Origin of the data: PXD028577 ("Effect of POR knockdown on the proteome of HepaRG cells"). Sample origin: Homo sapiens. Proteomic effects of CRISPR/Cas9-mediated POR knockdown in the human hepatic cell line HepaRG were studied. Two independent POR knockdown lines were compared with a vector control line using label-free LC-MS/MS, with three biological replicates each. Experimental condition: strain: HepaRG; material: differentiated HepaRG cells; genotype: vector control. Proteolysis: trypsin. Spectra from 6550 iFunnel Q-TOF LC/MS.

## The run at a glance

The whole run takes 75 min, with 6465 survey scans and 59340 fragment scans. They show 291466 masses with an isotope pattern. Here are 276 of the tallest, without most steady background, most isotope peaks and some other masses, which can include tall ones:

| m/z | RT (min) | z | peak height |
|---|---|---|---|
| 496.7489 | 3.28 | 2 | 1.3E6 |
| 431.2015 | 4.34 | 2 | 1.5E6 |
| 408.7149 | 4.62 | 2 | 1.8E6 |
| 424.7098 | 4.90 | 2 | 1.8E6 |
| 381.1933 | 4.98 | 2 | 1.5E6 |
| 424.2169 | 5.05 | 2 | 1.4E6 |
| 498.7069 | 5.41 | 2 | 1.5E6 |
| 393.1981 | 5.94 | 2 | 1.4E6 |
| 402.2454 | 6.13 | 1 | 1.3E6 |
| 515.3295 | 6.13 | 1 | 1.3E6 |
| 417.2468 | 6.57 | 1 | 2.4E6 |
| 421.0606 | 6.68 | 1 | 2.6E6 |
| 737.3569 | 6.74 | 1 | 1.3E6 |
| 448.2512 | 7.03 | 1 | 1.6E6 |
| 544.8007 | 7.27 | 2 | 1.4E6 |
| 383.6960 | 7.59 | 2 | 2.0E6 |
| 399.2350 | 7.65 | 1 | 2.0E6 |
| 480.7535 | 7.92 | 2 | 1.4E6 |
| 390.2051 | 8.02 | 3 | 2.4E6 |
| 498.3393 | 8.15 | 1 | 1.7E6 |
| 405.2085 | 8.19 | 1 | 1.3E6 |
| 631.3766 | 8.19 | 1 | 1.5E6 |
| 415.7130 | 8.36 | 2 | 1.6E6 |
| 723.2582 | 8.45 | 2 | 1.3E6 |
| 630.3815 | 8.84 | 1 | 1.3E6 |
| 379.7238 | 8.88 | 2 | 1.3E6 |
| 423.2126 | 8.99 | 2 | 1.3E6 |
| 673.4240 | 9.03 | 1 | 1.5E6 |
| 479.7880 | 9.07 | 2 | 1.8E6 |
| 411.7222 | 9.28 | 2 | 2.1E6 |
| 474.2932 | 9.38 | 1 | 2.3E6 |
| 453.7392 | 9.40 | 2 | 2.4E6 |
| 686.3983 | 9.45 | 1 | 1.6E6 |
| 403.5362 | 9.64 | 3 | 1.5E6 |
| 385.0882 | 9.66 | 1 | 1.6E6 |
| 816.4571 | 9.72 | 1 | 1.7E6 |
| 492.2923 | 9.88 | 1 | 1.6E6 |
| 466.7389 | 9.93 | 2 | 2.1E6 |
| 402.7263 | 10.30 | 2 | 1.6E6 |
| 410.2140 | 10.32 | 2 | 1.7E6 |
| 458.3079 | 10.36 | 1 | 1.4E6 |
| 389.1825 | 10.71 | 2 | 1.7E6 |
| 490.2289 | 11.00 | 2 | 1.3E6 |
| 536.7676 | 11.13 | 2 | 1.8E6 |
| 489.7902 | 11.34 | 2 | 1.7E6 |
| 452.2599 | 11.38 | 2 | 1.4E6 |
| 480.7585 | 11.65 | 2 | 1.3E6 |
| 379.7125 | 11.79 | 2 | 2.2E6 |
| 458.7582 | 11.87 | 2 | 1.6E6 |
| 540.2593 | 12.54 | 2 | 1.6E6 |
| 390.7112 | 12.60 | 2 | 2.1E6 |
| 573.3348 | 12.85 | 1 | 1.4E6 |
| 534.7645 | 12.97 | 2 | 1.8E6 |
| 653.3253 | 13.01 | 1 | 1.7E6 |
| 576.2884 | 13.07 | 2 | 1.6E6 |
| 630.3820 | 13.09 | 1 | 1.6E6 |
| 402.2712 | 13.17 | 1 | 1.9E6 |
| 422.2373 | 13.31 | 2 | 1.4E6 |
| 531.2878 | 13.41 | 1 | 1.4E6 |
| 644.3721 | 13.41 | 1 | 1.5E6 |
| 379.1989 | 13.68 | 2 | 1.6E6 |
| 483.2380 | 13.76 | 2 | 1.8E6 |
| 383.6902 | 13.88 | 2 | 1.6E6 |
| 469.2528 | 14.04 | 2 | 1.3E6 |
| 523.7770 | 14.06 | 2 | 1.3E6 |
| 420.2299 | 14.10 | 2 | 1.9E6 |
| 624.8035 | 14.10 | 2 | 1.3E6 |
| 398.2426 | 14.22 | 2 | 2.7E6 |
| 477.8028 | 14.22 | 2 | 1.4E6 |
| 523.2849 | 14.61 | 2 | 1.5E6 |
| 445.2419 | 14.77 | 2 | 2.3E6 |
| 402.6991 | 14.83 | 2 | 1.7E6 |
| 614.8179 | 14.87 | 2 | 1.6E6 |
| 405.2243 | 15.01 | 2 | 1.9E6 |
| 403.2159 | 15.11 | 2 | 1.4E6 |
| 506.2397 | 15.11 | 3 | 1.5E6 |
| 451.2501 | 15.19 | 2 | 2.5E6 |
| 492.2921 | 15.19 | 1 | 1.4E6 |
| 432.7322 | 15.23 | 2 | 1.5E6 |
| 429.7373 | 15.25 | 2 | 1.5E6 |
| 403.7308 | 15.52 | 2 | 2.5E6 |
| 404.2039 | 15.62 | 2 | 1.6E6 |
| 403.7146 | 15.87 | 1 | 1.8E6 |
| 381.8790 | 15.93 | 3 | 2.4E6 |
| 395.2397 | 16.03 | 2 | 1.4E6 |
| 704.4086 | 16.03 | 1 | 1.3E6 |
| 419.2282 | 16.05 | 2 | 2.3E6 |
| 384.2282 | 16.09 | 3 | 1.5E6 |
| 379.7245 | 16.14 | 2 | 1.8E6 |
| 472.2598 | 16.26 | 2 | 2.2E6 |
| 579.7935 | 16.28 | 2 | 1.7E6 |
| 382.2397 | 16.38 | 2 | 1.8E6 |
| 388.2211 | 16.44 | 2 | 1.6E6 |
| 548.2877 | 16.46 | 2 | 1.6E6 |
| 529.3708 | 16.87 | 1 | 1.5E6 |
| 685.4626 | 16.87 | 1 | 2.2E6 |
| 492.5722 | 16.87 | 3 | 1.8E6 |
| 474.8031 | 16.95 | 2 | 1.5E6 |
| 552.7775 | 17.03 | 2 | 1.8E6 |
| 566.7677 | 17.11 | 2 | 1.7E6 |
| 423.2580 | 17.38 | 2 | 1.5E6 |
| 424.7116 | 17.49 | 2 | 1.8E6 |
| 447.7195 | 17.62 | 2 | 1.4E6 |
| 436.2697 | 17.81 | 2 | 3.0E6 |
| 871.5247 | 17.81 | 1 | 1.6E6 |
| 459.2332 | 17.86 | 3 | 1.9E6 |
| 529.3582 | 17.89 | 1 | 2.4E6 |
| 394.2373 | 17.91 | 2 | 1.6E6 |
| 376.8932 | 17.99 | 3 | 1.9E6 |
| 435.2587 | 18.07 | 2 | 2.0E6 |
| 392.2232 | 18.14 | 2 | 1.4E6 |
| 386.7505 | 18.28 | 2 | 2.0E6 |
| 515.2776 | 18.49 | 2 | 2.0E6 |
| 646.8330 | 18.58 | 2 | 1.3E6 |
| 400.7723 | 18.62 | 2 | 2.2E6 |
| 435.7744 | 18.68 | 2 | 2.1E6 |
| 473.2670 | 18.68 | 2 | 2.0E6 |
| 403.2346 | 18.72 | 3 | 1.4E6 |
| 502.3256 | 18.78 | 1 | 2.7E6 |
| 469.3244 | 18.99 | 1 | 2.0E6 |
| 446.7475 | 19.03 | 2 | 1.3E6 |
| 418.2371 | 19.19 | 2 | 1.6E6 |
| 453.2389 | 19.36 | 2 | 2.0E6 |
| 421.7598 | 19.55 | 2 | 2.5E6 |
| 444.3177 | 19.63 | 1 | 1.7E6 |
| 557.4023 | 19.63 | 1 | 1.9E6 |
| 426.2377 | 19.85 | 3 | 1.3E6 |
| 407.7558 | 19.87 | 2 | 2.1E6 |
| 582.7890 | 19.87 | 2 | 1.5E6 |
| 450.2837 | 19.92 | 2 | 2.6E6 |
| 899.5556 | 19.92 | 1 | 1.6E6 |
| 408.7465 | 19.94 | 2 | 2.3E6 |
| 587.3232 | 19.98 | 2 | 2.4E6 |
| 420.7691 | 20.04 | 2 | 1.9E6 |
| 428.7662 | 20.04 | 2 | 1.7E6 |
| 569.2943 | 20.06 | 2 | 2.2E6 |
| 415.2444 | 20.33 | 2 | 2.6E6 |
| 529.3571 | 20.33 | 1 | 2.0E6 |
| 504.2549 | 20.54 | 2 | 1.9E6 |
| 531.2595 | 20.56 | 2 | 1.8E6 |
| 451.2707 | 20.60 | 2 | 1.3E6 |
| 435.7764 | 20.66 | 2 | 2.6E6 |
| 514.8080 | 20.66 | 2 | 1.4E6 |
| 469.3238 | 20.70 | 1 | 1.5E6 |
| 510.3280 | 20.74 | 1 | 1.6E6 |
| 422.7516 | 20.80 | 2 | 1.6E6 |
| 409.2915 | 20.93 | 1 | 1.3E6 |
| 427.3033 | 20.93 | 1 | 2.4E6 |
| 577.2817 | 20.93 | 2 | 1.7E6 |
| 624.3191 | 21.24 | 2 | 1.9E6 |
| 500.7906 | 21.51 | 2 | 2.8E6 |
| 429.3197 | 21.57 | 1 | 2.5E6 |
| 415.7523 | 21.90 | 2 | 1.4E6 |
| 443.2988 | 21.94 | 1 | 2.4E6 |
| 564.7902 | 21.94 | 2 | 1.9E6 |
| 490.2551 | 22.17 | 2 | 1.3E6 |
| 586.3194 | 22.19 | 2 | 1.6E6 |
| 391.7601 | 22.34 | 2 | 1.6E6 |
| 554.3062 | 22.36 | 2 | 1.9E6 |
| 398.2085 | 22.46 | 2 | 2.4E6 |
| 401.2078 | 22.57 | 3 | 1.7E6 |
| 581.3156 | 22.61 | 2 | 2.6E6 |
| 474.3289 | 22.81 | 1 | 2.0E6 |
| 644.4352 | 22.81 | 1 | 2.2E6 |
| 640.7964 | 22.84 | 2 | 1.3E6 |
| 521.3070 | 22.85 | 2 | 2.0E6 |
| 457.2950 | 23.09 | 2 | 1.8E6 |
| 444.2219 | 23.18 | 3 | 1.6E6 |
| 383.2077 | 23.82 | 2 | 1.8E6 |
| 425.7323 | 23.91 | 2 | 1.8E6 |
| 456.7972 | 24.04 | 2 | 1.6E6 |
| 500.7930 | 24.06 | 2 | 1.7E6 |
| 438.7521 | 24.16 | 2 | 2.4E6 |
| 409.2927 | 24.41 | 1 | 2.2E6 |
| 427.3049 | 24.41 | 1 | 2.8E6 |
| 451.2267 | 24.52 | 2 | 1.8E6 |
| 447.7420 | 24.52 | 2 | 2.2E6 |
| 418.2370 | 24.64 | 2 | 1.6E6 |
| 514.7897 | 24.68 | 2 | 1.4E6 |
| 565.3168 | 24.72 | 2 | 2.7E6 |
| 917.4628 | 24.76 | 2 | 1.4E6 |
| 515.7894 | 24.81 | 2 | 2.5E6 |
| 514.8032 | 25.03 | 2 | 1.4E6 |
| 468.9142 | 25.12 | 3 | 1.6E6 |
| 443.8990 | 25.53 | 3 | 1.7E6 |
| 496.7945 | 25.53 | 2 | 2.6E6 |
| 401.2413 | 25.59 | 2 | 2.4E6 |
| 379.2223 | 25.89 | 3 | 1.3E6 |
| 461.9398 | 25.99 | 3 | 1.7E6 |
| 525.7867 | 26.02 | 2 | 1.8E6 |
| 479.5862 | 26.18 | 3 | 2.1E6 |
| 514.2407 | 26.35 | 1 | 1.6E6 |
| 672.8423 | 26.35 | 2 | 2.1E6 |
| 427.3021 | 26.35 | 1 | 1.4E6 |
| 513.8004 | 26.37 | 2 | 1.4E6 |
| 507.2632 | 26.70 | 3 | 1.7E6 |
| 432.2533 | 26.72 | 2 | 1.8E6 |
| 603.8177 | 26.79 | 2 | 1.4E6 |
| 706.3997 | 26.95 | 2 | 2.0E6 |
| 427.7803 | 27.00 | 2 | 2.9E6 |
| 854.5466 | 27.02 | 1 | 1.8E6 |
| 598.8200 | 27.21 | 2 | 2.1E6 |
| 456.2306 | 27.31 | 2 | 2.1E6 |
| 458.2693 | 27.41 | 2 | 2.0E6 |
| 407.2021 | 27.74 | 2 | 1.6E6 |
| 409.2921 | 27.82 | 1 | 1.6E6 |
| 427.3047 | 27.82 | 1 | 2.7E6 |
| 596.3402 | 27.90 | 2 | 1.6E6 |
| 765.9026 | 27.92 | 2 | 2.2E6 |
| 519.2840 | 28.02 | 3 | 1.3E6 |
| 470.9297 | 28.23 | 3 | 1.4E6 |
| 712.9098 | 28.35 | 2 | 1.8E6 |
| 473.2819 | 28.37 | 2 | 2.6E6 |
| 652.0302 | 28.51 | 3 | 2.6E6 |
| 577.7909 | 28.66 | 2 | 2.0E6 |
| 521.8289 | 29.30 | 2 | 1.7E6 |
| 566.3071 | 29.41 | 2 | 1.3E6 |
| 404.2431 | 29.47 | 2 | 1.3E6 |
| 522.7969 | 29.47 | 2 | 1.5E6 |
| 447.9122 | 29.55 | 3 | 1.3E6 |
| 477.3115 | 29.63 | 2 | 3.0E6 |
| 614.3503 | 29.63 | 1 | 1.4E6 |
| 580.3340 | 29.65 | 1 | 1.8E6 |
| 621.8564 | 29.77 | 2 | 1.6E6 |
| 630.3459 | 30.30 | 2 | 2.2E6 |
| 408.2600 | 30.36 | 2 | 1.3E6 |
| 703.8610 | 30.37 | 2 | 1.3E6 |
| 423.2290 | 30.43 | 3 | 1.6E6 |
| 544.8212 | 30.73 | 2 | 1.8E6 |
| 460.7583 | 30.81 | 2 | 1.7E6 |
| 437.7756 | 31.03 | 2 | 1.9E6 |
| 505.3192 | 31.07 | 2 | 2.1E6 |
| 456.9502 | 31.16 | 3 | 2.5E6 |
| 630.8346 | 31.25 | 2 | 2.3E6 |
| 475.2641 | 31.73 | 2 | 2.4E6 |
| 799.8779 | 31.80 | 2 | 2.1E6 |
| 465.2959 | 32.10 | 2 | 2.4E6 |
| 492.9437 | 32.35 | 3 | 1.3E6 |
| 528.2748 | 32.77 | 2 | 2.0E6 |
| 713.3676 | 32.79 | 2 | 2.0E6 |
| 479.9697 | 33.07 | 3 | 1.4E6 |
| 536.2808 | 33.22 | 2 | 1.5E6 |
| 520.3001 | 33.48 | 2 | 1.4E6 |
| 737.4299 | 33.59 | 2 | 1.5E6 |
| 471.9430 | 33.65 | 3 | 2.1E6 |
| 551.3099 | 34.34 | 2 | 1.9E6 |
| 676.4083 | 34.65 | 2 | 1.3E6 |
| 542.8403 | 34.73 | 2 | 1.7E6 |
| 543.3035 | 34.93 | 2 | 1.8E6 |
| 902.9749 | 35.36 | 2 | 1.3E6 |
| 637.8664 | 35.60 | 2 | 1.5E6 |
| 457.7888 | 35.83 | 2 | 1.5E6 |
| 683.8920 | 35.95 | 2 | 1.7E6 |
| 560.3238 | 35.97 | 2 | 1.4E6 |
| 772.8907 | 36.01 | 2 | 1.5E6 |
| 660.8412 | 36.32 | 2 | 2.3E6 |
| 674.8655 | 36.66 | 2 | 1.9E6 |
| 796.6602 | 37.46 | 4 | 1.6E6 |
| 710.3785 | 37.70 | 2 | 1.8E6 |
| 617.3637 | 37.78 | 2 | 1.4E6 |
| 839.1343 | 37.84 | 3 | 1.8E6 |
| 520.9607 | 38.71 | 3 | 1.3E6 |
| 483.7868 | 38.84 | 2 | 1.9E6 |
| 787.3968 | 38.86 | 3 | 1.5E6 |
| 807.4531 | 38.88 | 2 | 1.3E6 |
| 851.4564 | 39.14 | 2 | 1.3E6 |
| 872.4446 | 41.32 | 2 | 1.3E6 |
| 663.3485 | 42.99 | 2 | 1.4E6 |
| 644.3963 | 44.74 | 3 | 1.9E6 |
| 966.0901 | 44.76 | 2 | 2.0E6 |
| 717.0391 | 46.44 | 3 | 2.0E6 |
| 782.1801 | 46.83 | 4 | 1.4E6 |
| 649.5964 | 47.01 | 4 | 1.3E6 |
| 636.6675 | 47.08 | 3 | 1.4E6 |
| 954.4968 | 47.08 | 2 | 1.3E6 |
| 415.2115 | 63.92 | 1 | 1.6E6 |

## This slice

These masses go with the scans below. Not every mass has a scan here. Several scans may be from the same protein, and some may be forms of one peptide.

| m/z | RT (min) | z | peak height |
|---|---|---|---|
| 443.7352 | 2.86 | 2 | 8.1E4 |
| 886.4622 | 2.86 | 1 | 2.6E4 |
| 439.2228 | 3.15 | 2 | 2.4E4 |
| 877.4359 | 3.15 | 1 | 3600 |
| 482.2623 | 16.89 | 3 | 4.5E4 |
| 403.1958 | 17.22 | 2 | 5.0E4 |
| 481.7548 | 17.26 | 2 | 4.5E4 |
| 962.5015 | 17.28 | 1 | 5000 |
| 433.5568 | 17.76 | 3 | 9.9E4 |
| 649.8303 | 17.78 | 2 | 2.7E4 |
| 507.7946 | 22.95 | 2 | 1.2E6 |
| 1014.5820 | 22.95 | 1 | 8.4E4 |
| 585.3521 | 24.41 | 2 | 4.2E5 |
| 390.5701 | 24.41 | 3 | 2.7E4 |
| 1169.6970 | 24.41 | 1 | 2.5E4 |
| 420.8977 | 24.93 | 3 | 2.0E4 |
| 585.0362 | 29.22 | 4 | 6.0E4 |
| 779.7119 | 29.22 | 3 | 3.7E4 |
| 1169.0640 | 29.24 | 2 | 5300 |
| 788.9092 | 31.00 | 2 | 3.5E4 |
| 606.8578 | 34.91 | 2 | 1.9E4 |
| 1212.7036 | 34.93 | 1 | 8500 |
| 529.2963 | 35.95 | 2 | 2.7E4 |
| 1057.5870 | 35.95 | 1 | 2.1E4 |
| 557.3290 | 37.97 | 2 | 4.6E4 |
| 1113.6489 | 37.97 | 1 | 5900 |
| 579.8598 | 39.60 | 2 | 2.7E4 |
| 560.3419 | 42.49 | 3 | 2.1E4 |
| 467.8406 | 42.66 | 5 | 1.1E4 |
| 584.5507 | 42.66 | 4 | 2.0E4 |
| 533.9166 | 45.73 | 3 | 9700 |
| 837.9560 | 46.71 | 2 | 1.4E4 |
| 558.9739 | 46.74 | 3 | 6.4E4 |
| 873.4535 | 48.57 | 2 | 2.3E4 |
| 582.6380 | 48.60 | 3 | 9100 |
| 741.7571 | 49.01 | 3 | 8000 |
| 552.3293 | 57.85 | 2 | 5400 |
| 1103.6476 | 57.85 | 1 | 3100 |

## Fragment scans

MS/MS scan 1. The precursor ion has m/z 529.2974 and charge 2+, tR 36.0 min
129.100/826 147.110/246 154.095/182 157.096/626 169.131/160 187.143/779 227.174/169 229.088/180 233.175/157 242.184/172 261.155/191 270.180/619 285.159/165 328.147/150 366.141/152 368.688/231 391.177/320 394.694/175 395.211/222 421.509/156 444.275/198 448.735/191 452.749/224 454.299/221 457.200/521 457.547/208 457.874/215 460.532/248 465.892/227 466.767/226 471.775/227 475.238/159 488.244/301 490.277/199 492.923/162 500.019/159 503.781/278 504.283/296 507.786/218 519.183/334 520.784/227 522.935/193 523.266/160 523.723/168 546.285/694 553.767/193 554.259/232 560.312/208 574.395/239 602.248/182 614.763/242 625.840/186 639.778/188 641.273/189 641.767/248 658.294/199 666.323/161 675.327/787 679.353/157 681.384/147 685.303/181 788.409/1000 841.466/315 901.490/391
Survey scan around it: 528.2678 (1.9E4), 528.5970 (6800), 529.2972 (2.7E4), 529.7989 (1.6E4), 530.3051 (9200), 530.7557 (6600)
Best match: (+43.01)-LLLEGVENK
Confidence: 85%
Other contenders: something unlisted (confidence 15%)
Peak annotations:
| m/z | ion |
|---|---|
| 788.409 | y7 |
| 129.100 | a1 |
| 675.327 | y6 |
| 546.285 | y5 |
| 157.096 | b1 |
| 270.180 | b2 |
| 901.490 | y8 |
| 147.110 | y1 |
| 520.784 | precursor-NH3++ |
| 658.294 | y6-NH3 |
| 261.155 | y2 |
| 242.184 | a2 |

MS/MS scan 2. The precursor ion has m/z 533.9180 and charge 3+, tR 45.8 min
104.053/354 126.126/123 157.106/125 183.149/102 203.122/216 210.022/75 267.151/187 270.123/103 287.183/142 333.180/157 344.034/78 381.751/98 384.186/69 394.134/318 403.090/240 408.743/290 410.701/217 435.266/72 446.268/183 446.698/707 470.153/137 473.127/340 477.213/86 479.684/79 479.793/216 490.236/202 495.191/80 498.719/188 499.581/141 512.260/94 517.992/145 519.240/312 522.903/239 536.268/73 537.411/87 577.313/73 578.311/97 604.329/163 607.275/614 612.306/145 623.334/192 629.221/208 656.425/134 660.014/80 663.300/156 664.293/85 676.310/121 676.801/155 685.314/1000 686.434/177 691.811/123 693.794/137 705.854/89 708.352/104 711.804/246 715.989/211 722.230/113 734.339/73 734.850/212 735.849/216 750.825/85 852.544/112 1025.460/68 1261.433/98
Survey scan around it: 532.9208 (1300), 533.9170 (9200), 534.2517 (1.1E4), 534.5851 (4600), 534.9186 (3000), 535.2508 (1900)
Best match: MVGVPAALDMMLTGR, carrying a calcium ion in place of two protons (+37.947 Da) at an undetermined site
Confidence: 40%
Other contenders: something unlisted (confidence 60%)
Peak annotations:
| m/z | ion |
|---|---|
| 685.314 | y13++ |
| 607.275 | y11++ |
| 104.053 | imm. M |
| 203.122 | a2 |
| 734.850 | y14++ |
| 490.236 | y14+++ |
| 446.268 | y4 |
| 676.801 | y13-NH3++ |
| 676.310 | y13-H2O++ |
| 708.352 | y6 |
| 270.123 | b3-H2O |
| 577.313 | y5 |

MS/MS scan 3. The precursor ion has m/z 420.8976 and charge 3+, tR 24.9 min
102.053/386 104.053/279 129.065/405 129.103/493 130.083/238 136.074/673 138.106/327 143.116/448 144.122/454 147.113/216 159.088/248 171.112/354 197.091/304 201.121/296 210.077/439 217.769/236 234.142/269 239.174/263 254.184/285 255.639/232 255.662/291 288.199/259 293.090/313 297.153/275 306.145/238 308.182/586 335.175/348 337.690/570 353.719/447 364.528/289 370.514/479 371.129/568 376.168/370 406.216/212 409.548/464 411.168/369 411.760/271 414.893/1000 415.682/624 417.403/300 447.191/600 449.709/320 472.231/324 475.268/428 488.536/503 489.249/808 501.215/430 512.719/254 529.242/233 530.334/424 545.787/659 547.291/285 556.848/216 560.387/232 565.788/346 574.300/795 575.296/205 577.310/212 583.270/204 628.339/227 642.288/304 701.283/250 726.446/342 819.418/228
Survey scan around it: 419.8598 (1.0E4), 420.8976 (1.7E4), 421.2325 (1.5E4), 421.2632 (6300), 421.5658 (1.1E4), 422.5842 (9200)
Best match: LGLGTAYIHGMK
Confidence: 99%
Peak annotations:
| m/z | ion |
|---|---|
| 414.893 | precursor-H2O+++ |
| 489.249 | y9++ |
| 574.300 | y11++ |
| 136.074 | imm. Y |
| 545.787 | y10++ |
| 129.103 | y1-H2O |
| 143.116 | a2 |
| 171.112 | b2 |
| 335.175 | y3 |
| 565.788 | y11-NH3++ |
| 472.231 | y4 |
| 104.053 | imm. M |
| 819.418 | y7 |
| 147.113 | y1 |

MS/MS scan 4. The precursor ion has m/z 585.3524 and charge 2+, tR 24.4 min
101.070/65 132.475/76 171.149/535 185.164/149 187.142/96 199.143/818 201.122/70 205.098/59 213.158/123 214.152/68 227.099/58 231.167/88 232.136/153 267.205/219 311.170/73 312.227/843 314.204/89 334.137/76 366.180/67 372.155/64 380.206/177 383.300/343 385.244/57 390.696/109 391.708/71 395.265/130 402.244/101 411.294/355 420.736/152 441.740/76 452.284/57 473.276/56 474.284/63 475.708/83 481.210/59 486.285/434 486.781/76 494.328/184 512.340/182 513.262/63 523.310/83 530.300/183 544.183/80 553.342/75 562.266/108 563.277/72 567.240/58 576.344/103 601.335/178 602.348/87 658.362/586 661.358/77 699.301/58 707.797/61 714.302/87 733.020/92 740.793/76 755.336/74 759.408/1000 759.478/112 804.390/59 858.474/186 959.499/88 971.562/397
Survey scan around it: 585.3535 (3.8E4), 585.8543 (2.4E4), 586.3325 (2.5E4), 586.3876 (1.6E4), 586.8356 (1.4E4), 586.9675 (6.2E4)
Best match: VVLVTGAGAGLGR
Confidence: 99%
Peak annotations:
| m/z | ion |
|---|---|
| 759.408 | y9 |
| 312.227 | b3 |
| 199.143 | b2 |
| 658.362 | y8 |
| 171.149 | a2 |
| 486.285 | y11++ |
| 971.562 | y11 |
| 411.294 | b4 |
| 383.300 | a4 |
| 858.474 | y10 |
| 494.328 | b5-H2O |
| 530.300 | y6 |
| 512.340 | b5 |
| 601.335 | y7 |
| 380.206 | y9++ |
| 232.136 | y2 |
| 420.736 | y10-H2O++ |
| 185.164 | int VL-CO |
| 213.158 | int VL |
| 576.344 | precursor-H2O++ |
| 402.244 | y4 |
| 314.204 | int LVT |
| 201.122 | int VT |
| 473.276 | y5 |

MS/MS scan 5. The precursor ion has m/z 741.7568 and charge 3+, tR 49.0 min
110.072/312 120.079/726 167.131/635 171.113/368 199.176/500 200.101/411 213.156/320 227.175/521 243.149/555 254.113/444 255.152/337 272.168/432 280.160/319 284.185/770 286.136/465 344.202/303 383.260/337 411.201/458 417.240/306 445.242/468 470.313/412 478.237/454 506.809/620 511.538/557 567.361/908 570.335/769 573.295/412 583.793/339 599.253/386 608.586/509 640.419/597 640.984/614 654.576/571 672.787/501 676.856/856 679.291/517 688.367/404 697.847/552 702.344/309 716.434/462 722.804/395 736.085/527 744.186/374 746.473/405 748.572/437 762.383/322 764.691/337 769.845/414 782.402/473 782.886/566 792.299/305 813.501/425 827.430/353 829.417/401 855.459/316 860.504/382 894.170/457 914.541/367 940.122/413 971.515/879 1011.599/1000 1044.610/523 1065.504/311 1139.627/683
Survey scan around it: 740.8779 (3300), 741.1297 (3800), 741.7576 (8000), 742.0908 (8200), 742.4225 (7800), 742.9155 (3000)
Best match: LLMDDLK(+43.01)VLQPTVFPVVPR
Confidence: 75%
Other contenders: (+43.01)-LLMDDLKVLQPTVFPVVPR (confidence 5%); something unlisted (confidence 20%)
The doubt is over which residue is modified.
Peak annotations (top candidate):
| m/z | ion |
|---|---|
| 1011.599 | y9 |
| 567.361 | y5 |
| 971.515 | b8 |
| 284.185 | y5++ |
| 570.335 | y10++ |
| 120.079 | imm. F |
| 736.085 | precursor-NH3+++ |
| 227.175 | b2 |
| 445.242 | int PTVF |
| 272.168 | y2 |
| 813.501 | y7 |
| 470.313 | y4 |
| 914.541 | y8 |

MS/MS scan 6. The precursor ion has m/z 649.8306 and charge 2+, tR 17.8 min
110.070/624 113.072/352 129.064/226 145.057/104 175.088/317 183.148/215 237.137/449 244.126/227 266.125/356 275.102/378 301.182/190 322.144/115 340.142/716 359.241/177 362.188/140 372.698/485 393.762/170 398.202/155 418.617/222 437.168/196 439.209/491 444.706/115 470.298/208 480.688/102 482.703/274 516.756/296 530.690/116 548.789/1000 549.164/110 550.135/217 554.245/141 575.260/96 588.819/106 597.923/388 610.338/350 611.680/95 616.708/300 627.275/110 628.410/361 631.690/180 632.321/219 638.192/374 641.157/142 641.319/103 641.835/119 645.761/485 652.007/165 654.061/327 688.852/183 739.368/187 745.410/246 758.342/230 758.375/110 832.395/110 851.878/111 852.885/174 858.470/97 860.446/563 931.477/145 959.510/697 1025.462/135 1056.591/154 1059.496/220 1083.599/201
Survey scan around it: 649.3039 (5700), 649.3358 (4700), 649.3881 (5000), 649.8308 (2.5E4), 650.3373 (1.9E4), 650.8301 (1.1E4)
Best match: MAHVDGELATVR
Confidence: 90%
Peak annotations:
| m/z | ion |
|---|---|
| 548.789 | y10++ |
| 340.142 | b3 |
| 959.510 | y9 |
| 110.070 | imm. H |
| 860.446 | y8 |
| 439.209 | b4 |
| 175.088 | a2 |
| 745.410 | y7 |
| 554.245 | b5 |
| 1025.462 | b10 |
| 641.319 | precursor-NH3++ |

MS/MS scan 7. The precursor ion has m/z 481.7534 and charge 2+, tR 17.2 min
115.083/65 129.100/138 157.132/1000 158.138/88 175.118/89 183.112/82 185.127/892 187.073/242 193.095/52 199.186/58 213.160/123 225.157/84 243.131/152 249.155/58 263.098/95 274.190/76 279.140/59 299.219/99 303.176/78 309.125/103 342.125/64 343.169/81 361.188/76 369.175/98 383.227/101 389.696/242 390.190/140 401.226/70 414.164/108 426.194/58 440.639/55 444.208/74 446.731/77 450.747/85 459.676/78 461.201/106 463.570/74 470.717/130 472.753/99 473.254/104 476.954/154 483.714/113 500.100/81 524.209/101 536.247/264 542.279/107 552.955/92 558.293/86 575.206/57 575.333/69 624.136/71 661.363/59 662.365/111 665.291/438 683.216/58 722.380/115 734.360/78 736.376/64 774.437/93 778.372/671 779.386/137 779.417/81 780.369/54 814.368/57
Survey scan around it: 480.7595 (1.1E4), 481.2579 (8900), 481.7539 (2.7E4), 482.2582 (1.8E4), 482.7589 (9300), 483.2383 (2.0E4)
Best match: AILEDM(+15.99)VR
Confidence: 99%
Peak annotations:
| m/z | ion |
|---|---|
| 157.132 | a2 |
| 185.127 | b2 |
| 778.372 | y6 |
| 665.291 | y5 |
| 536.247 | y4 |
| 243.131 | int LE |
| 542.279 | b5 |
| 175.118 | y1 |
Another precursor seems to contribute: ADLSGITGAR [z=2] - y3 303.176, b5 444.208, y7 661.363, y8 774.437

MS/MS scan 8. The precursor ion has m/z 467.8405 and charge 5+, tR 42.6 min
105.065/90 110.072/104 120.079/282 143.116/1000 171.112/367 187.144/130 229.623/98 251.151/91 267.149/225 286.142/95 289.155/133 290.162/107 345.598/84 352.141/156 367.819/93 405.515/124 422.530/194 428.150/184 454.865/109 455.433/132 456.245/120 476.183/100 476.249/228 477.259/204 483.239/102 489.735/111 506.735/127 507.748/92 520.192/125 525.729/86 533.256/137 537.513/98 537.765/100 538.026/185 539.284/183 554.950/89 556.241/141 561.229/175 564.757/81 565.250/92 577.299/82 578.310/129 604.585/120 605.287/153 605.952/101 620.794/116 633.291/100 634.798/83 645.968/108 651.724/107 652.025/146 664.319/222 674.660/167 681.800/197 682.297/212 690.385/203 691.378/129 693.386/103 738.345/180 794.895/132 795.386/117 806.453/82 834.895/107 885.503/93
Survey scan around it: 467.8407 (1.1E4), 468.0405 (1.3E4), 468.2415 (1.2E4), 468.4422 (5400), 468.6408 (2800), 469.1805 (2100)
Best match: GITLHPELFSIDNGLLTPTMK and a potassium ion in place of a proton (+37.956 Da), position not fixed by the fragments
Confidence: 40%
Other contenders: something unlisted (confidence 60%)
Peak annotations:
| m/z | ion |
|---|---|
| 143.116 | a2 |
| 171.112 | b2 |
| 120.079 | imm. F |
| 476.249 | y4 |
| 664.319 | y12++ |
| 690.385 | y6 |
| 539.284 | b10-H2O++ |
| 738.345 | b13++ |
| 289.155 | y5++ |
| 620.794 | y11++ |
| 110.072 | imm. H |
| 229.623 | y4-H2O++ |
| 577.299 | y5 |

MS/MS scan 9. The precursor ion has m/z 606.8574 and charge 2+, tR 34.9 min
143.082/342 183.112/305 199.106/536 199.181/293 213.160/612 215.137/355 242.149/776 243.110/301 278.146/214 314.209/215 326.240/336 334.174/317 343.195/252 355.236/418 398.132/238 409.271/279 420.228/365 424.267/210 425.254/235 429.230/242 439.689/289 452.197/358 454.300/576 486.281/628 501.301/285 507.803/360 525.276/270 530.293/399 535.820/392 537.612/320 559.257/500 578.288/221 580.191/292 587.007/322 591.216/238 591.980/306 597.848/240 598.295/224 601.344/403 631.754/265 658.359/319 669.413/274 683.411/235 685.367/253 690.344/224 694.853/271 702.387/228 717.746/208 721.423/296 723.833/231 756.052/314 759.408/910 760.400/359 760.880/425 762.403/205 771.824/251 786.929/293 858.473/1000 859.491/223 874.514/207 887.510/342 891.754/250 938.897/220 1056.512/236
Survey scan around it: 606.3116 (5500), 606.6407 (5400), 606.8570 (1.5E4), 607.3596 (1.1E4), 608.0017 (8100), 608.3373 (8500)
Against scan 4, this peptide measures about 43.01 Da heavier. The peaks in common include that scan's y7, y8, y9, y10 and y11++. Moved by the same mass: that scan's b2 to 242.149, b3 to 355.236, b4 to 454.300.
Best match: (+43.01)-VVLVTGAGAGLGR
Confidence: 85%
Other contenders: something unlisted (confidence 15%)
Peak annotations:
| m/z | ion |
|---|---|
| 858.473 | y10 |
| 759.408 | y9 |
| 242.149 | b2 |
| 486.281 | y11++ |
| 454.300 | b4 |
| 355.236 | b3 |
| 601.344 | y7 |
| 535.820 | y12++ |
| 143.082 | b1 |
| 658.359 | y8 |
| 597.848 | precursor-H2O++ |
| 683.411 | b7 |
| 314.209 | int LVT |

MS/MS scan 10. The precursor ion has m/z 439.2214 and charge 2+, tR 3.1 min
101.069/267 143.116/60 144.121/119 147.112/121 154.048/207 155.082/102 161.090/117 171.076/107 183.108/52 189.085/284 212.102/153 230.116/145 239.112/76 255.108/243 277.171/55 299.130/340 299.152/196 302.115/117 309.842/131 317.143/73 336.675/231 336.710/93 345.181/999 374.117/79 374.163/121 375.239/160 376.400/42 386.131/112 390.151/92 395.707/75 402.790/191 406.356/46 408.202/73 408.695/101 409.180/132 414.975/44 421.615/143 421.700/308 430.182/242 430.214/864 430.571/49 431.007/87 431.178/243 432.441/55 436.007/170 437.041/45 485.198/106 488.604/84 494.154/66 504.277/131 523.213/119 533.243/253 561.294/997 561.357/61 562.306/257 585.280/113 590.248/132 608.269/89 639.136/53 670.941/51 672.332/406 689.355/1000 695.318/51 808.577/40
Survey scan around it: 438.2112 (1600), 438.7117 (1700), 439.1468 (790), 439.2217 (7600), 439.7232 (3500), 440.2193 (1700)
Best match: STQGEVTR
Confidence: 99%
Peak annotations:
| m/z | ion |
|---|---|
| 689.355 | y6 |
| 345.181 | y6++ |
| 561.294 | y5 |
| 430.214 | precursor-H2O++ |
| 672.332 | y6-NH3 |
| 299.130 | b3-H2O |
| 189.085 | b2 |
| 101.069 | imm. Q |
| 336.675 | y6-NH3++ |
| 375.239 | y3 |
| 504.277 | y4 |
| 374.163 | b4 |
| 161.090 | a2 |
| 171.076 | b2-H2O |
| 485.198 | b5-H2O |
| 395.707 | y7++ |
| 317.143 | b3 |

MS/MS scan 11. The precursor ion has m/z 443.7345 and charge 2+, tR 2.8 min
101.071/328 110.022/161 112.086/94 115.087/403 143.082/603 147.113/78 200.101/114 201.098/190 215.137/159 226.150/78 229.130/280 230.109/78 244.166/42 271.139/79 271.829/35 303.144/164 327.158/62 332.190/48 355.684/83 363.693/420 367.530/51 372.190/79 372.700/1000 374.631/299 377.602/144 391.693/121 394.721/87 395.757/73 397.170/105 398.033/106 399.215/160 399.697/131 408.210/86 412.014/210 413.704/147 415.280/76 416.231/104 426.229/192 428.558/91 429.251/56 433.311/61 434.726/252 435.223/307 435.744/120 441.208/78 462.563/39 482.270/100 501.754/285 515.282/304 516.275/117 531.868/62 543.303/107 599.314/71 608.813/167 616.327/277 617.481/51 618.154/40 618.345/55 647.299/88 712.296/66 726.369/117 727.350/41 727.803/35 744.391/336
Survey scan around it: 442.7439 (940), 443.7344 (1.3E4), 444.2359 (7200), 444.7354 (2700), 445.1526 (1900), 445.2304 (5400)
Best match: AAQTSPSPK
Confidence: 98%
Peak annotations:
| m/z | ion |
|---|---|
| 372.700 | y7++ |
| 143.082 | b2 |
| 363.693 | y7-H2O++ |
| 115.087 | a2 |
| 744.391 | y7 |
| 101.071 | imm. Q |
| 435.223 | precursor-NH3++ |
| 515.282 | y5 |
| 616.327 | y6 |
| 434.726 | precursor-H2O++ |
| 399.215 | y8-H2O++ |
| 399.697 | y8-NH3++ |
| 726.369 | y7-H2O |
| 200.101 | int AQ |
| 408.210 | y8++ |
| 372.190 | b4 |
| 271.139 | b3 |
| 441.208 | b5-H2O |
| 147.113 | y1 |
| 599.314 | y6-NH3 |
| 244.166 | y2 |
| 727.350 | y7-NH3 |

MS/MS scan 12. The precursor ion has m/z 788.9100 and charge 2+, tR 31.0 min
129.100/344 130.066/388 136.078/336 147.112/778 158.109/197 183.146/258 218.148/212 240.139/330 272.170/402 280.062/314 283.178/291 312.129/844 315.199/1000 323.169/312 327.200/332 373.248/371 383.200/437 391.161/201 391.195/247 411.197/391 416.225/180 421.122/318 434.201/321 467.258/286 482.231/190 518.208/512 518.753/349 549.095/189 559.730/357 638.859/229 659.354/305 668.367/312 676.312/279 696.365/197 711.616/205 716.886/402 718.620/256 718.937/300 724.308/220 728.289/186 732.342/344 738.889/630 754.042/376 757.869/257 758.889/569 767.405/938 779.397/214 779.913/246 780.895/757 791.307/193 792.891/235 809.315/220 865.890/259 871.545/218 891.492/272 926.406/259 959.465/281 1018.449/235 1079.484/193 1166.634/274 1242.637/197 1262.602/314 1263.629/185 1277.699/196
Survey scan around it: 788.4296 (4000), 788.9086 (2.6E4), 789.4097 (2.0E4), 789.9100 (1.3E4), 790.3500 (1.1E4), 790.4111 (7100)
Best match: (+43.01)-GPNVFQGYLKDPAK
Confidence: 90%
Peak annotations:
| m/z | ion |
|---|---|
| 315.199 | y3 |
| 312.129 | b3 |
| 147.112 | y1 |
| 738.889 | y13++ |
| 383.200 | a4 |
| 411.197 | b4 |
| 136.078 | imm. Y |
| 1262.602 | b11 |
| 1166.634 | y10 |
| 891.492 | y8 |
| 779.913 | precursor-H2O++ |
| 218.148 | y2 |

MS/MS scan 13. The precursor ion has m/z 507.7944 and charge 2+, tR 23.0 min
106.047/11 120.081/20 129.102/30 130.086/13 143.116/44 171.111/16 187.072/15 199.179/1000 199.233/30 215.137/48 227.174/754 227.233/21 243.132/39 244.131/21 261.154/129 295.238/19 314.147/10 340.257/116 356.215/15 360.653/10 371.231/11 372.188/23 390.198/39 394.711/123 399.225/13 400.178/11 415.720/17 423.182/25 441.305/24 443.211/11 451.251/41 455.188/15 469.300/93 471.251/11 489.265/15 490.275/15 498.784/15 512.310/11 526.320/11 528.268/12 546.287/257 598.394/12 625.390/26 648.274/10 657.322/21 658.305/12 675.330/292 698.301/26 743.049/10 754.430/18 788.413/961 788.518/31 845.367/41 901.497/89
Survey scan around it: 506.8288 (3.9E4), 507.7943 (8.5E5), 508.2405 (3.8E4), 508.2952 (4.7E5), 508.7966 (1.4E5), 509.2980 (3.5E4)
Compared with scan 1, this peptide measures about 43.01 Da lighter. Shared peaks include that scan's y2, y5, y6, y7 and y8. Moved by the same mass: scan 1's b2 to 227.174.
Best match: LLLEGVENK
Confidence: 99%
Peak annotations:
| m/z | ion |
|---|---|
| 199.179 | a2 |
| 788.413 | y7 |
| 227.174 | b2 |
| 675.330 | y6 |
| 546.287 | y5 |
| 261.154 | y2 |
| 394.711 | y7++ |
| 340.257 | b3 |
| 469.300 | b4 |
| 901.497 | y8 |
| 215.137 | int LE-CO |
| 451.251 | y8++ |
| 390.198 | y3 |
| 243.132 | int LE |
| 129.102 | y1-H2O |
| 625.390 | b6 |
| 441.305 | a4 |
| 372.188 | y3-H2O |
| 657.322 | y6-H2O |
| 244.131 | y2-NH3 |
| 754.430 | b7 |
| 187.072 | int EG |
| 356.215 | int LLE |
| 489.265 | y4 |
| 498.784 | precursor-H2O++ |
| 130.086 | y1-NH3 |
| 399.225 | int LEGV |
| 658.305 | y6-NH3 |
| 526.320 | b5 |
| 471.251 | y4-H2O |
| 400.178 | int GVEN |

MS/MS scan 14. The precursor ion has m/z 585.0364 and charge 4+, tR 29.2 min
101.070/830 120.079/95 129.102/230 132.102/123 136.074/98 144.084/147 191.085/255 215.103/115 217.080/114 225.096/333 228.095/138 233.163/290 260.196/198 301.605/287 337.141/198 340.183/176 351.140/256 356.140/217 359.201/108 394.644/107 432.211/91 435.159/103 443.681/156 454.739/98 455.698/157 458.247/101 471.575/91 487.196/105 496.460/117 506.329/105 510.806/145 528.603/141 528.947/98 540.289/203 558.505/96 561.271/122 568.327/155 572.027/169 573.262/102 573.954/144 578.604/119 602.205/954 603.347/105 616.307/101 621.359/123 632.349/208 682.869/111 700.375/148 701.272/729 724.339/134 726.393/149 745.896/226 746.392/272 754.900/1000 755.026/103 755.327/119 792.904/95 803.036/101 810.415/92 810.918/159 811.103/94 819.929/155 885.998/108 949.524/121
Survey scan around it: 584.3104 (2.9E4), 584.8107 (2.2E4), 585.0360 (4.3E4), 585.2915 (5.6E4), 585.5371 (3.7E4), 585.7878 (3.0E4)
Best match: SHMMDVQGSTQDSAIKDFVLK
Confidence: 99%
Peak annotations:
| m/z | ion |
|---|---|
| 754.900 | y14++ |
| 602.205 | b5 |
| 101.070 | imm. Q |
| 701.272 | b6 |
| 225.096 | b2 |
| 301.605 | b5++ |
| 746.392 | y14-NH3++ |
| 351.140 | b6++ |
| 129.102 | y1-H2O |
| 745.896 | y14-H2O++ |
| 356.140 | b3 |
| 632.349 | y11++ |
| 260.196 | y2 |
| 810.918 | y15-NH3++ M+1 |
| 443.681 | b8++ |
| 726.393 | y13++ |
| 510.806 | y9++ |
| 621.359 | y5 |
| 215.103 | int DV |
| 682.869 | y12++ |
| 506.329 | y4 |
| 487.196 | b9++ |
| 603.347 | y5-H2O |
| 120.079 | imm. F |
| 810.415 | y15-NH3++ |

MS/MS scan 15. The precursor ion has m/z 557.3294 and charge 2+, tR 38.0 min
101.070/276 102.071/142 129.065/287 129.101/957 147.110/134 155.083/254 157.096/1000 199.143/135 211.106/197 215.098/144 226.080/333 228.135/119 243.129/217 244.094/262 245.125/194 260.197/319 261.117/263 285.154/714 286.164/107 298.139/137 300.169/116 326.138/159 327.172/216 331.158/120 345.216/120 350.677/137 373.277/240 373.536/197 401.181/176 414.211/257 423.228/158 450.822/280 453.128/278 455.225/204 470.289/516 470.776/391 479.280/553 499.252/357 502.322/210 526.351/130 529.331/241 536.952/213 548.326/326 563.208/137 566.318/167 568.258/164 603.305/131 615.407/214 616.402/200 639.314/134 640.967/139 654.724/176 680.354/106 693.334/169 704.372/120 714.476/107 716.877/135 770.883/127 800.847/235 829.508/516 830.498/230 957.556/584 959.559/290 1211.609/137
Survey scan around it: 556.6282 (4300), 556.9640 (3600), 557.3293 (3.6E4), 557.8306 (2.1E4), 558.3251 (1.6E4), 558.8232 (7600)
Best match: GVQDVLEILK
Confidence: 99%
Peak annotations:
| m/z | ion |
|---|---|
| 157.096 | b2 |
| 129.101 | a2 |
| 285.154 | b3 |
| 957.556 | y8 |
| 479.280 | y8++ |
| 829.508 | y7 |
| 470.776 | y8-NH3++ |
| 499.252 | b5 |
| 548.326 | precursor-H2O++ |
| 260.197 | y2 |
| 101.070 | imm. Q |
| 244.094 | int QD |
| 373.277 | y3 |
| 615.407 | y5 |
| 502.322 | y4 |
| 228.135 | int VQ |
| 714.476 | y6 |

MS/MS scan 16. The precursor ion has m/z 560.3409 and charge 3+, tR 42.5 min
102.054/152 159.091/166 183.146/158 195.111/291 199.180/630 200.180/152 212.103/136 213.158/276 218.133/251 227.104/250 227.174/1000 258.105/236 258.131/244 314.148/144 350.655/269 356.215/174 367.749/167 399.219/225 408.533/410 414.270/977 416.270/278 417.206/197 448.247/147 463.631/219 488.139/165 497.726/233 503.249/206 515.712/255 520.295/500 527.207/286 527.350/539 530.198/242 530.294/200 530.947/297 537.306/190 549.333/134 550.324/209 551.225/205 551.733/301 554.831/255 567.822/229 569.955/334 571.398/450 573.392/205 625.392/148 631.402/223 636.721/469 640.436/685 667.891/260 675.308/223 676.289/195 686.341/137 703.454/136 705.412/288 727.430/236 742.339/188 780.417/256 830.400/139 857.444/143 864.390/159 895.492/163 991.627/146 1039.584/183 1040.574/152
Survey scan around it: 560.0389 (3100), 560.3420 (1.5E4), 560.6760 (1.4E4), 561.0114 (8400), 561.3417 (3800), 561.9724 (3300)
Best match: LLLEGVENK(+43.01)LIPGLK
Confidence: 40%
Other contenders: something unlisted (confidence 60%)
Peak annotations:
| m/z | ion |
|---|---|
| 227.174 | b2 |
| 414.270 | y4 |
| 640.436 | y6 |
| 199.180 | a2 |
| 527.350 | y5 |
| 520.295 | b9++ |
| 567.822 | b10-H2O++ |
| 399.219 | int LEGV |
| 1039.584 | b9 |
| 356.215 | int LLE |
| 102.054 | imm. E |
| 625.392 | b6 |

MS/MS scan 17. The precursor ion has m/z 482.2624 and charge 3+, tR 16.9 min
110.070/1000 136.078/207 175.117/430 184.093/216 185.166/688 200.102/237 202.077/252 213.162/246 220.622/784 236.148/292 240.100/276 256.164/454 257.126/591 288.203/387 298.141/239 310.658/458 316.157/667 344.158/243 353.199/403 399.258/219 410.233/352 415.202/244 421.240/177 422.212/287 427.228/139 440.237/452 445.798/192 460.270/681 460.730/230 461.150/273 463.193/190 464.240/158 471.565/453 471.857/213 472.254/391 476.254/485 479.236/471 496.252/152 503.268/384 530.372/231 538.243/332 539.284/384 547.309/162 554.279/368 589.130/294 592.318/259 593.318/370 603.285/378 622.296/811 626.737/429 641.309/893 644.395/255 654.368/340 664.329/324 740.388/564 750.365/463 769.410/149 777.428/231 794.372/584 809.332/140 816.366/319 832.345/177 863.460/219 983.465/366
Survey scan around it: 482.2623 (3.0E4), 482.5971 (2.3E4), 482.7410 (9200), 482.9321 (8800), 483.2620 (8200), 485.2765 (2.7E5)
Best match: HGLNGILVSNHGAR
Confidence: 99%
Peak annotations:
| m/z | ion |
|---|---|
| 110.070 | imm. H |
| 641.309 | y6 |
| 220.622 | y4++ |
| 740.388 | y7 |
| 476.254 | precursor-H2O+++ |
| 479.236 | b5 |
| 440.237 | y4 |
| 175.117 | y1 |
| 353.199 | b7++ |
| 503.268 | b10++ |
| 554.279 | y5 |
| 654.368 | y13++ |
| 422.212 | b4 |
| 592.318 | b6 |
| 427.228 | y8++ |

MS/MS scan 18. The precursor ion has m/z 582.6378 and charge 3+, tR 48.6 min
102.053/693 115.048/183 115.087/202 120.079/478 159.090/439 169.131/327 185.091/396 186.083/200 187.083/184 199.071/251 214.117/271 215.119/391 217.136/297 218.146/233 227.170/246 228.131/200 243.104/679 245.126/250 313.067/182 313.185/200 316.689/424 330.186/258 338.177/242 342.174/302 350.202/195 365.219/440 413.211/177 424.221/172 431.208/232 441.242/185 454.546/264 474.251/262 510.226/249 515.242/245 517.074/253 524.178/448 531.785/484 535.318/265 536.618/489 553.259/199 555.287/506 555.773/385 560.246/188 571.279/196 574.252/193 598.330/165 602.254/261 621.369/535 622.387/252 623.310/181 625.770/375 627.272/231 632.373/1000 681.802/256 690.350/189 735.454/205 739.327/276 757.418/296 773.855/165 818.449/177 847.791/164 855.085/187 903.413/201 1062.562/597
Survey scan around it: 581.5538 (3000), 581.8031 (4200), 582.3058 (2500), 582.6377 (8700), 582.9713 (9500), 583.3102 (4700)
Best match: (+43.01)-AAGVNVEPFWPGLFAK
Confidence: 85%
Other contenders: something unlisted (confidence 15%)
Peak annotations:
| m/z | ion |
|---|---|
| 632.373 | y6 |
| 102.053 | imm. E |
| 243.104 | b3 |
| 1062.562 | y9 |
| 555.287 | b6 |
| 531.785 | y9++ |
| 120.079 | imm. F |
| 365.219 | y3 |
| 159.090 | imm. W |
| 316.689 | y6++ |
| 342.174 | b4 |
| 535.318 | y5 |
| 218.146 | y2 |
| 186.083 | b2 |
| 228.131 | int AGV |
| 313.185 | int VNV |
| 560.246 | int EPFW |
| 115.048 | b1 |
| 818.449 | y7 |

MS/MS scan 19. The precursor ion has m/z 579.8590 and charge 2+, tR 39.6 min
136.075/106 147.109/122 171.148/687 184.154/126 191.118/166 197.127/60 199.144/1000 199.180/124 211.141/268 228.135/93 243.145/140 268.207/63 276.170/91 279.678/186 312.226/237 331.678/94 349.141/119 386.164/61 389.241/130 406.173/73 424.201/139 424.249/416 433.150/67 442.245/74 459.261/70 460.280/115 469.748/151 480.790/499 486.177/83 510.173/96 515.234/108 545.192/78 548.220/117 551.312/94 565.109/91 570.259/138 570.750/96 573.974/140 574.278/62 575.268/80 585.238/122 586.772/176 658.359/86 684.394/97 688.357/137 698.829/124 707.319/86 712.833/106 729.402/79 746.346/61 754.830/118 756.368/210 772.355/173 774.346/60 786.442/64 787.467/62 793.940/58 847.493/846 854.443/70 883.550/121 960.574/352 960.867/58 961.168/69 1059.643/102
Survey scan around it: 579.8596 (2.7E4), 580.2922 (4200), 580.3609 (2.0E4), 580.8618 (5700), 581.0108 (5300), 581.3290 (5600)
Best match: VVLPTFILEK
Confidence: 99%
Peak annotations:
| m/z | ion |
|---|---|
| 199.144 | b2 |
| 847.493 | y7 |
| 171.148 | a2 |
| 480.790 | y8++ |
| 424.249 | y7++ |
| 960.574 | y8 |
| 312.226 | b3 |
| 389.241 | y3 |
| 1059.643 | y9 |
| 459.261 | int LPTF |

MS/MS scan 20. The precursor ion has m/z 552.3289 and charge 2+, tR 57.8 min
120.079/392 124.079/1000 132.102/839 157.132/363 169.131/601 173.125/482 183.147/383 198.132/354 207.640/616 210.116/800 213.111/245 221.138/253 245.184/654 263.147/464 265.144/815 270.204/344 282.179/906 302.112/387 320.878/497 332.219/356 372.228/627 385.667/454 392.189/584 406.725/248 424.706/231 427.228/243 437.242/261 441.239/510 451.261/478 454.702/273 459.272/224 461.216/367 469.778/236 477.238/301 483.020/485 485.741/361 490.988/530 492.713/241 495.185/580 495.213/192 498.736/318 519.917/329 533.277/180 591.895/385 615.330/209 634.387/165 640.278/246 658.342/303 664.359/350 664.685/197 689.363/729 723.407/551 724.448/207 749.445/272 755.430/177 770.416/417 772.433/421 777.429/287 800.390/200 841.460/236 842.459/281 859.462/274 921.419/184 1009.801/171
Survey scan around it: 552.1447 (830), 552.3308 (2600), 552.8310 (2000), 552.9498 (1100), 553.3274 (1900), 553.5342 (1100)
Best match: LAPVPFFSLL
Confidence: 99%
Peak annotations:
| m/z | ion |
|---|---|
| 282.179 | b3 |
| 132.102 | y1 |
| 245.184 | y2 |
| 723.407 | y6 |
| 772.433 | b7 |
| 120.079 | imm. F |
| 157.132 | a2 |
| 332.219 | y3 |
| 859.462 | b8 |
| 841.460 | b8-H2O |

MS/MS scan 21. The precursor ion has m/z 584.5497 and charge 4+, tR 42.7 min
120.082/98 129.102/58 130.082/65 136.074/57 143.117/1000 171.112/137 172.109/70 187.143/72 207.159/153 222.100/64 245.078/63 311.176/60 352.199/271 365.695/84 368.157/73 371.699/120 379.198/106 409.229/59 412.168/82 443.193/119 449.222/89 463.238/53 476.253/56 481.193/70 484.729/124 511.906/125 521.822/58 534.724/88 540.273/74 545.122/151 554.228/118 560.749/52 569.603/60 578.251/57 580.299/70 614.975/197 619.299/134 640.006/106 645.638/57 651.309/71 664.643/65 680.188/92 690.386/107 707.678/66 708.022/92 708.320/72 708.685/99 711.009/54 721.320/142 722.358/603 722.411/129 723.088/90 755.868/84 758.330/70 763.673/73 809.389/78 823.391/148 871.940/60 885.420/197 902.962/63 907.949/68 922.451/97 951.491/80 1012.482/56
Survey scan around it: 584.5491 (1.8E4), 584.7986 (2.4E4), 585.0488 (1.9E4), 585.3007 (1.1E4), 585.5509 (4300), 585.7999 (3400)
Best match: not identified

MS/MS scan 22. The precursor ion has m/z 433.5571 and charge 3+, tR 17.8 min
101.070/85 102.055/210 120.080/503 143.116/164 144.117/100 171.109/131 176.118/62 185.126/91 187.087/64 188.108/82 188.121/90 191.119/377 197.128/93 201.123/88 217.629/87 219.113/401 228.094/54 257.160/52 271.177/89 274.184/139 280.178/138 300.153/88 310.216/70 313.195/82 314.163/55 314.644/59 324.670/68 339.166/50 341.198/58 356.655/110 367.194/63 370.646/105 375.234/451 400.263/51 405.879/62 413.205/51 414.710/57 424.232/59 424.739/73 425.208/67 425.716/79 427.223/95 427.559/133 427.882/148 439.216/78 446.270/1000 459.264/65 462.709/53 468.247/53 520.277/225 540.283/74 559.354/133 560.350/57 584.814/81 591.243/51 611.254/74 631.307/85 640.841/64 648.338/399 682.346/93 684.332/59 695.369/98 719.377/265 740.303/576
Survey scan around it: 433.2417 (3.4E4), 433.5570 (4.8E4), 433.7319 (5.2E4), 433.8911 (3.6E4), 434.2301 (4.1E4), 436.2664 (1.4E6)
Best match: MAHVDGELATVR
Confidence: 99%
Peak annotations:
| m/z | ion |
|---|---|
| 446.270 | y4 |
| 740.303 | b7 |
| 375.234 | y3 |
| 102.055 | imm. E |
| 427.882 | precursor-NH3+++ |
| 274.184 | y2 |
| 280.178 | y5++ |
| 427.559 | precursor-H2O+++ |
| 559.354 | y5 |
| 188.121 | y3++ |
| 271.177 | y5-H2O++ |
| 300.153 | int GEL |
| 439.216 | b4 |
| 540.283 | y10-NH3++ |
| 611.254 | b6 |
| 462.709 | b9++ |
| 257.160 | y2-NH3 |

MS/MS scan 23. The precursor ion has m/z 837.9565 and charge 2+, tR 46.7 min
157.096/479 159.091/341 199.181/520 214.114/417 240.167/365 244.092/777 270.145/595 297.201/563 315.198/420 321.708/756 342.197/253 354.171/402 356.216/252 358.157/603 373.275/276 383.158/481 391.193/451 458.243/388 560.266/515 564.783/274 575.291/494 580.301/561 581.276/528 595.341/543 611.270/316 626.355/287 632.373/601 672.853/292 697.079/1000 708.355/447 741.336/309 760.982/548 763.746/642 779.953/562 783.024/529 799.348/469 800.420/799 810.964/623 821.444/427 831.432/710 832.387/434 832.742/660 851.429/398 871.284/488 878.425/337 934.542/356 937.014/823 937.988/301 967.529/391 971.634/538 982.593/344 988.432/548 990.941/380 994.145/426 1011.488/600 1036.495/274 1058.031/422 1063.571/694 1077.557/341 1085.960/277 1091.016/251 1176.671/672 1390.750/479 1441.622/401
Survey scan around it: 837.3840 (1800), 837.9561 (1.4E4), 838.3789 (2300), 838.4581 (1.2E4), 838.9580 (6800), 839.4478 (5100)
Against scan 15, the neutral mass is about 561.25 Da heavier. Shared peaks include scan 15's b2. Moved by the same mass: scan 15's y2 to 821.444 (y6 here), y3 to 934.542 (y7 here), y4 to 1063.571 (y8 here), y5 to 1176.671 (y9 here), y7 to 1390.750 (y11 here).
Best match: GVQDVLEILKEEFR
Confidence: 90%
Peak annotations:
| m/z | ion |
|---|---|
| 800.420 | y13-H2O++ |
| 1063.571 | y8 |
| 1176.671 | y9 |
| 383.158 | b4-NH3 |
| 157.096 | b2 |
| 1390.750 | y11 |
| 708.355 | y5 |
| 821.444 | y6 |
| 967.529 | b9 |
| 934.542 | y7 |

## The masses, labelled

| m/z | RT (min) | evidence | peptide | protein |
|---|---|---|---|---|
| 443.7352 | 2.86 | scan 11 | AAQTSPSPK | ATP5F1B |
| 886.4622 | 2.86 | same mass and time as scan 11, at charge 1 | AAQTSPSPK | ATP5F1B |
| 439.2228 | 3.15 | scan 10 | STQGEVTR | ICAM1 |
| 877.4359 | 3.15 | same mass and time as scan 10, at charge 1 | STQGEVTR | ICAM1 |
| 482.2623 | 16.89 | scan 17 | HGLNGILVSNHGAR | HAO1 |
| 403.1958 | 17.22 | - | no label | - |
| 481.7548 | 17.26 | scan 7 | AILEDM(+15.99)VR | ACSL1 (or a close relative) |
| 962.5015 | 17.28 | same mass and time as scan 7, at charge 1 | AILEDM(+15.99)VR | ACSL1 (or a close relative) |
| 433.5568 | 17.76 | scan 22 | MAHVDGELATVR | HAO1 |
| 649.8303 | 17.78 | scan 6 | MAHVDGELATVR | HAO1 |
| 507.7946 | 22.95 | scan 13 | LLLEGVENK | ACSL1 |
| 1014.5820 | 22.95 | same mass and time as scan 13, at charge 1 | LLLEGVENK | ACSL1 |
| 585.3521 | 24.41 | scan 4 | VVLVTGAGAGLGR | HSD17B4 |
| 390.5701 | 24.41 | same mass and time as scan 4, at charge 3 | VVLVTGAGAGLGR | HSD17B4 |
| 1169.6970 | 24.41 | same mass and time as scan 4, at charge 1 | VVLVTGAGAGLGR | HSD17B4 |
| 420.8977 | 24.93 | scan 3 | LGLGTAYIHGMK | DPM1 |
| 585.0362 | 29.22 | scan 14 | SHMMDVQGSTQDSAIKDFVLK | PDIA4 |
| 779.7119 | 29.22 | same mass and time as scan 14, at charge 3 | SHMMDVQGSTQDSAIKDFVLK | PDIA4 |
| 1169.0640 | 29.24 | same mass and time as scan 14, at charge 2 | SHMMDVQGSTQDSAIKDFVLK | PDIA4 |
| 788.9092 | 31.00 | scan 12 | (+43.01)-GPNVFQGYLKDPAK | ACSL1 |
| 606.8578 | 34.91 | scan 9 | (+43.01)-VVLVTGAGAGLGR | HSD17B4 |
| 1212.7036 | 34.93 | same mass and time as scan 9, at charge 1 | (+43.01)-VVLVTGAGAGLGR | HSD17B4 |
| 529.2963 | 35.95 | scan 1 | (+43.01)-LLLEGVENK | ACSL1 |
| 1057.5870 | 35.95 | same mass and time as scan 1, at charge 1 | (+43.01)-LLLEGVENK | ACSL1 |
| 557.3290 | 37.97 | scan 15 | GVQDVLEILK | HAO1 |
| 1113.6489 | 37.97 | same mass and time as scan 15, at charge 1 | GVQDVLEILK | HAO1 |
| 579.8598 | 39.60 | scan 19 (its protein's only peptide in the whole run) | VVLPTFILEK | OSBPL11 (or a close relative) (rests on one peptide) |
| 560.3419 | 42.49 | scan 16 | LLLEGVENK(+43.01)LIPGLK (only a guess) | ACSL1, if the peptide is right |
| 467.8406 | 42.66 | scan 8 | GITLHPELFSIDNGLLTPTMK + a potassium ion in place of a proton (+37.956 Da) (site open) (only a guess) | ACSL1, if the peptide is right |
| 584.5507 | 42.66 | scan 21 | no label | - |
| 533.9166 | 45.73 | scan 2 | MVGVPAALDMMLTGR + a calcium ion in place of two protons (+37.947 Da) (site open) (only a guess) | HADHA, if the peptide is right |
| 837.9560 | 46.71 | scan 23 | GVQDVLEILKEEFR | HAO1 |
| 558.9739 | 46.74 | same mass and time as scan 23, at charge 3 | GVQDVLEILKEEFR | HAO1 |
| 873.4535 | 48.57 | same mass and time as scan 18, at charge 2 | (+43.01)-AAGVNVEPFWPGLFAK | RPLP1 |
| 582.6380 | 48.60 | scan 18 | (+43.01)-AAGVNVEPFWPGLFAK | RPLP1 |
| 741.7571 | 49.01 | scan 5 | LLMDDLK(+43.01)VLQPTVFPVVPR (site uncertain) | ACSL1 |
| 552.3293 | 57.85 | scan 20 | LAPVPFFSLL | APRT |
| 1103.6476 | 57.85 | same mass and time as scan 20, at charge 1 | LAPVPFFSLL | APRT |

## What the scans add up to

- Scans 1, 5, 7, 12 and 13: 4 peptides of Long-chain-fatty-acid--CoA ligase 1 (ACSL1, P33121). These scans cover residues 208-216, 350-368, 512-525 and 633-640 of its 698 residues. 1 of the peptides could also come from a close relative. Scans 8 and 16 may belong here too.
- Scans 6, 15, 17, 22 and 23: 4 peptides of 2-Hydroxyacid oxidase 1 (HAO1, Q9UJM8). These scans cover residues 85-96, 250-263 and 328-341 of its 370 residues.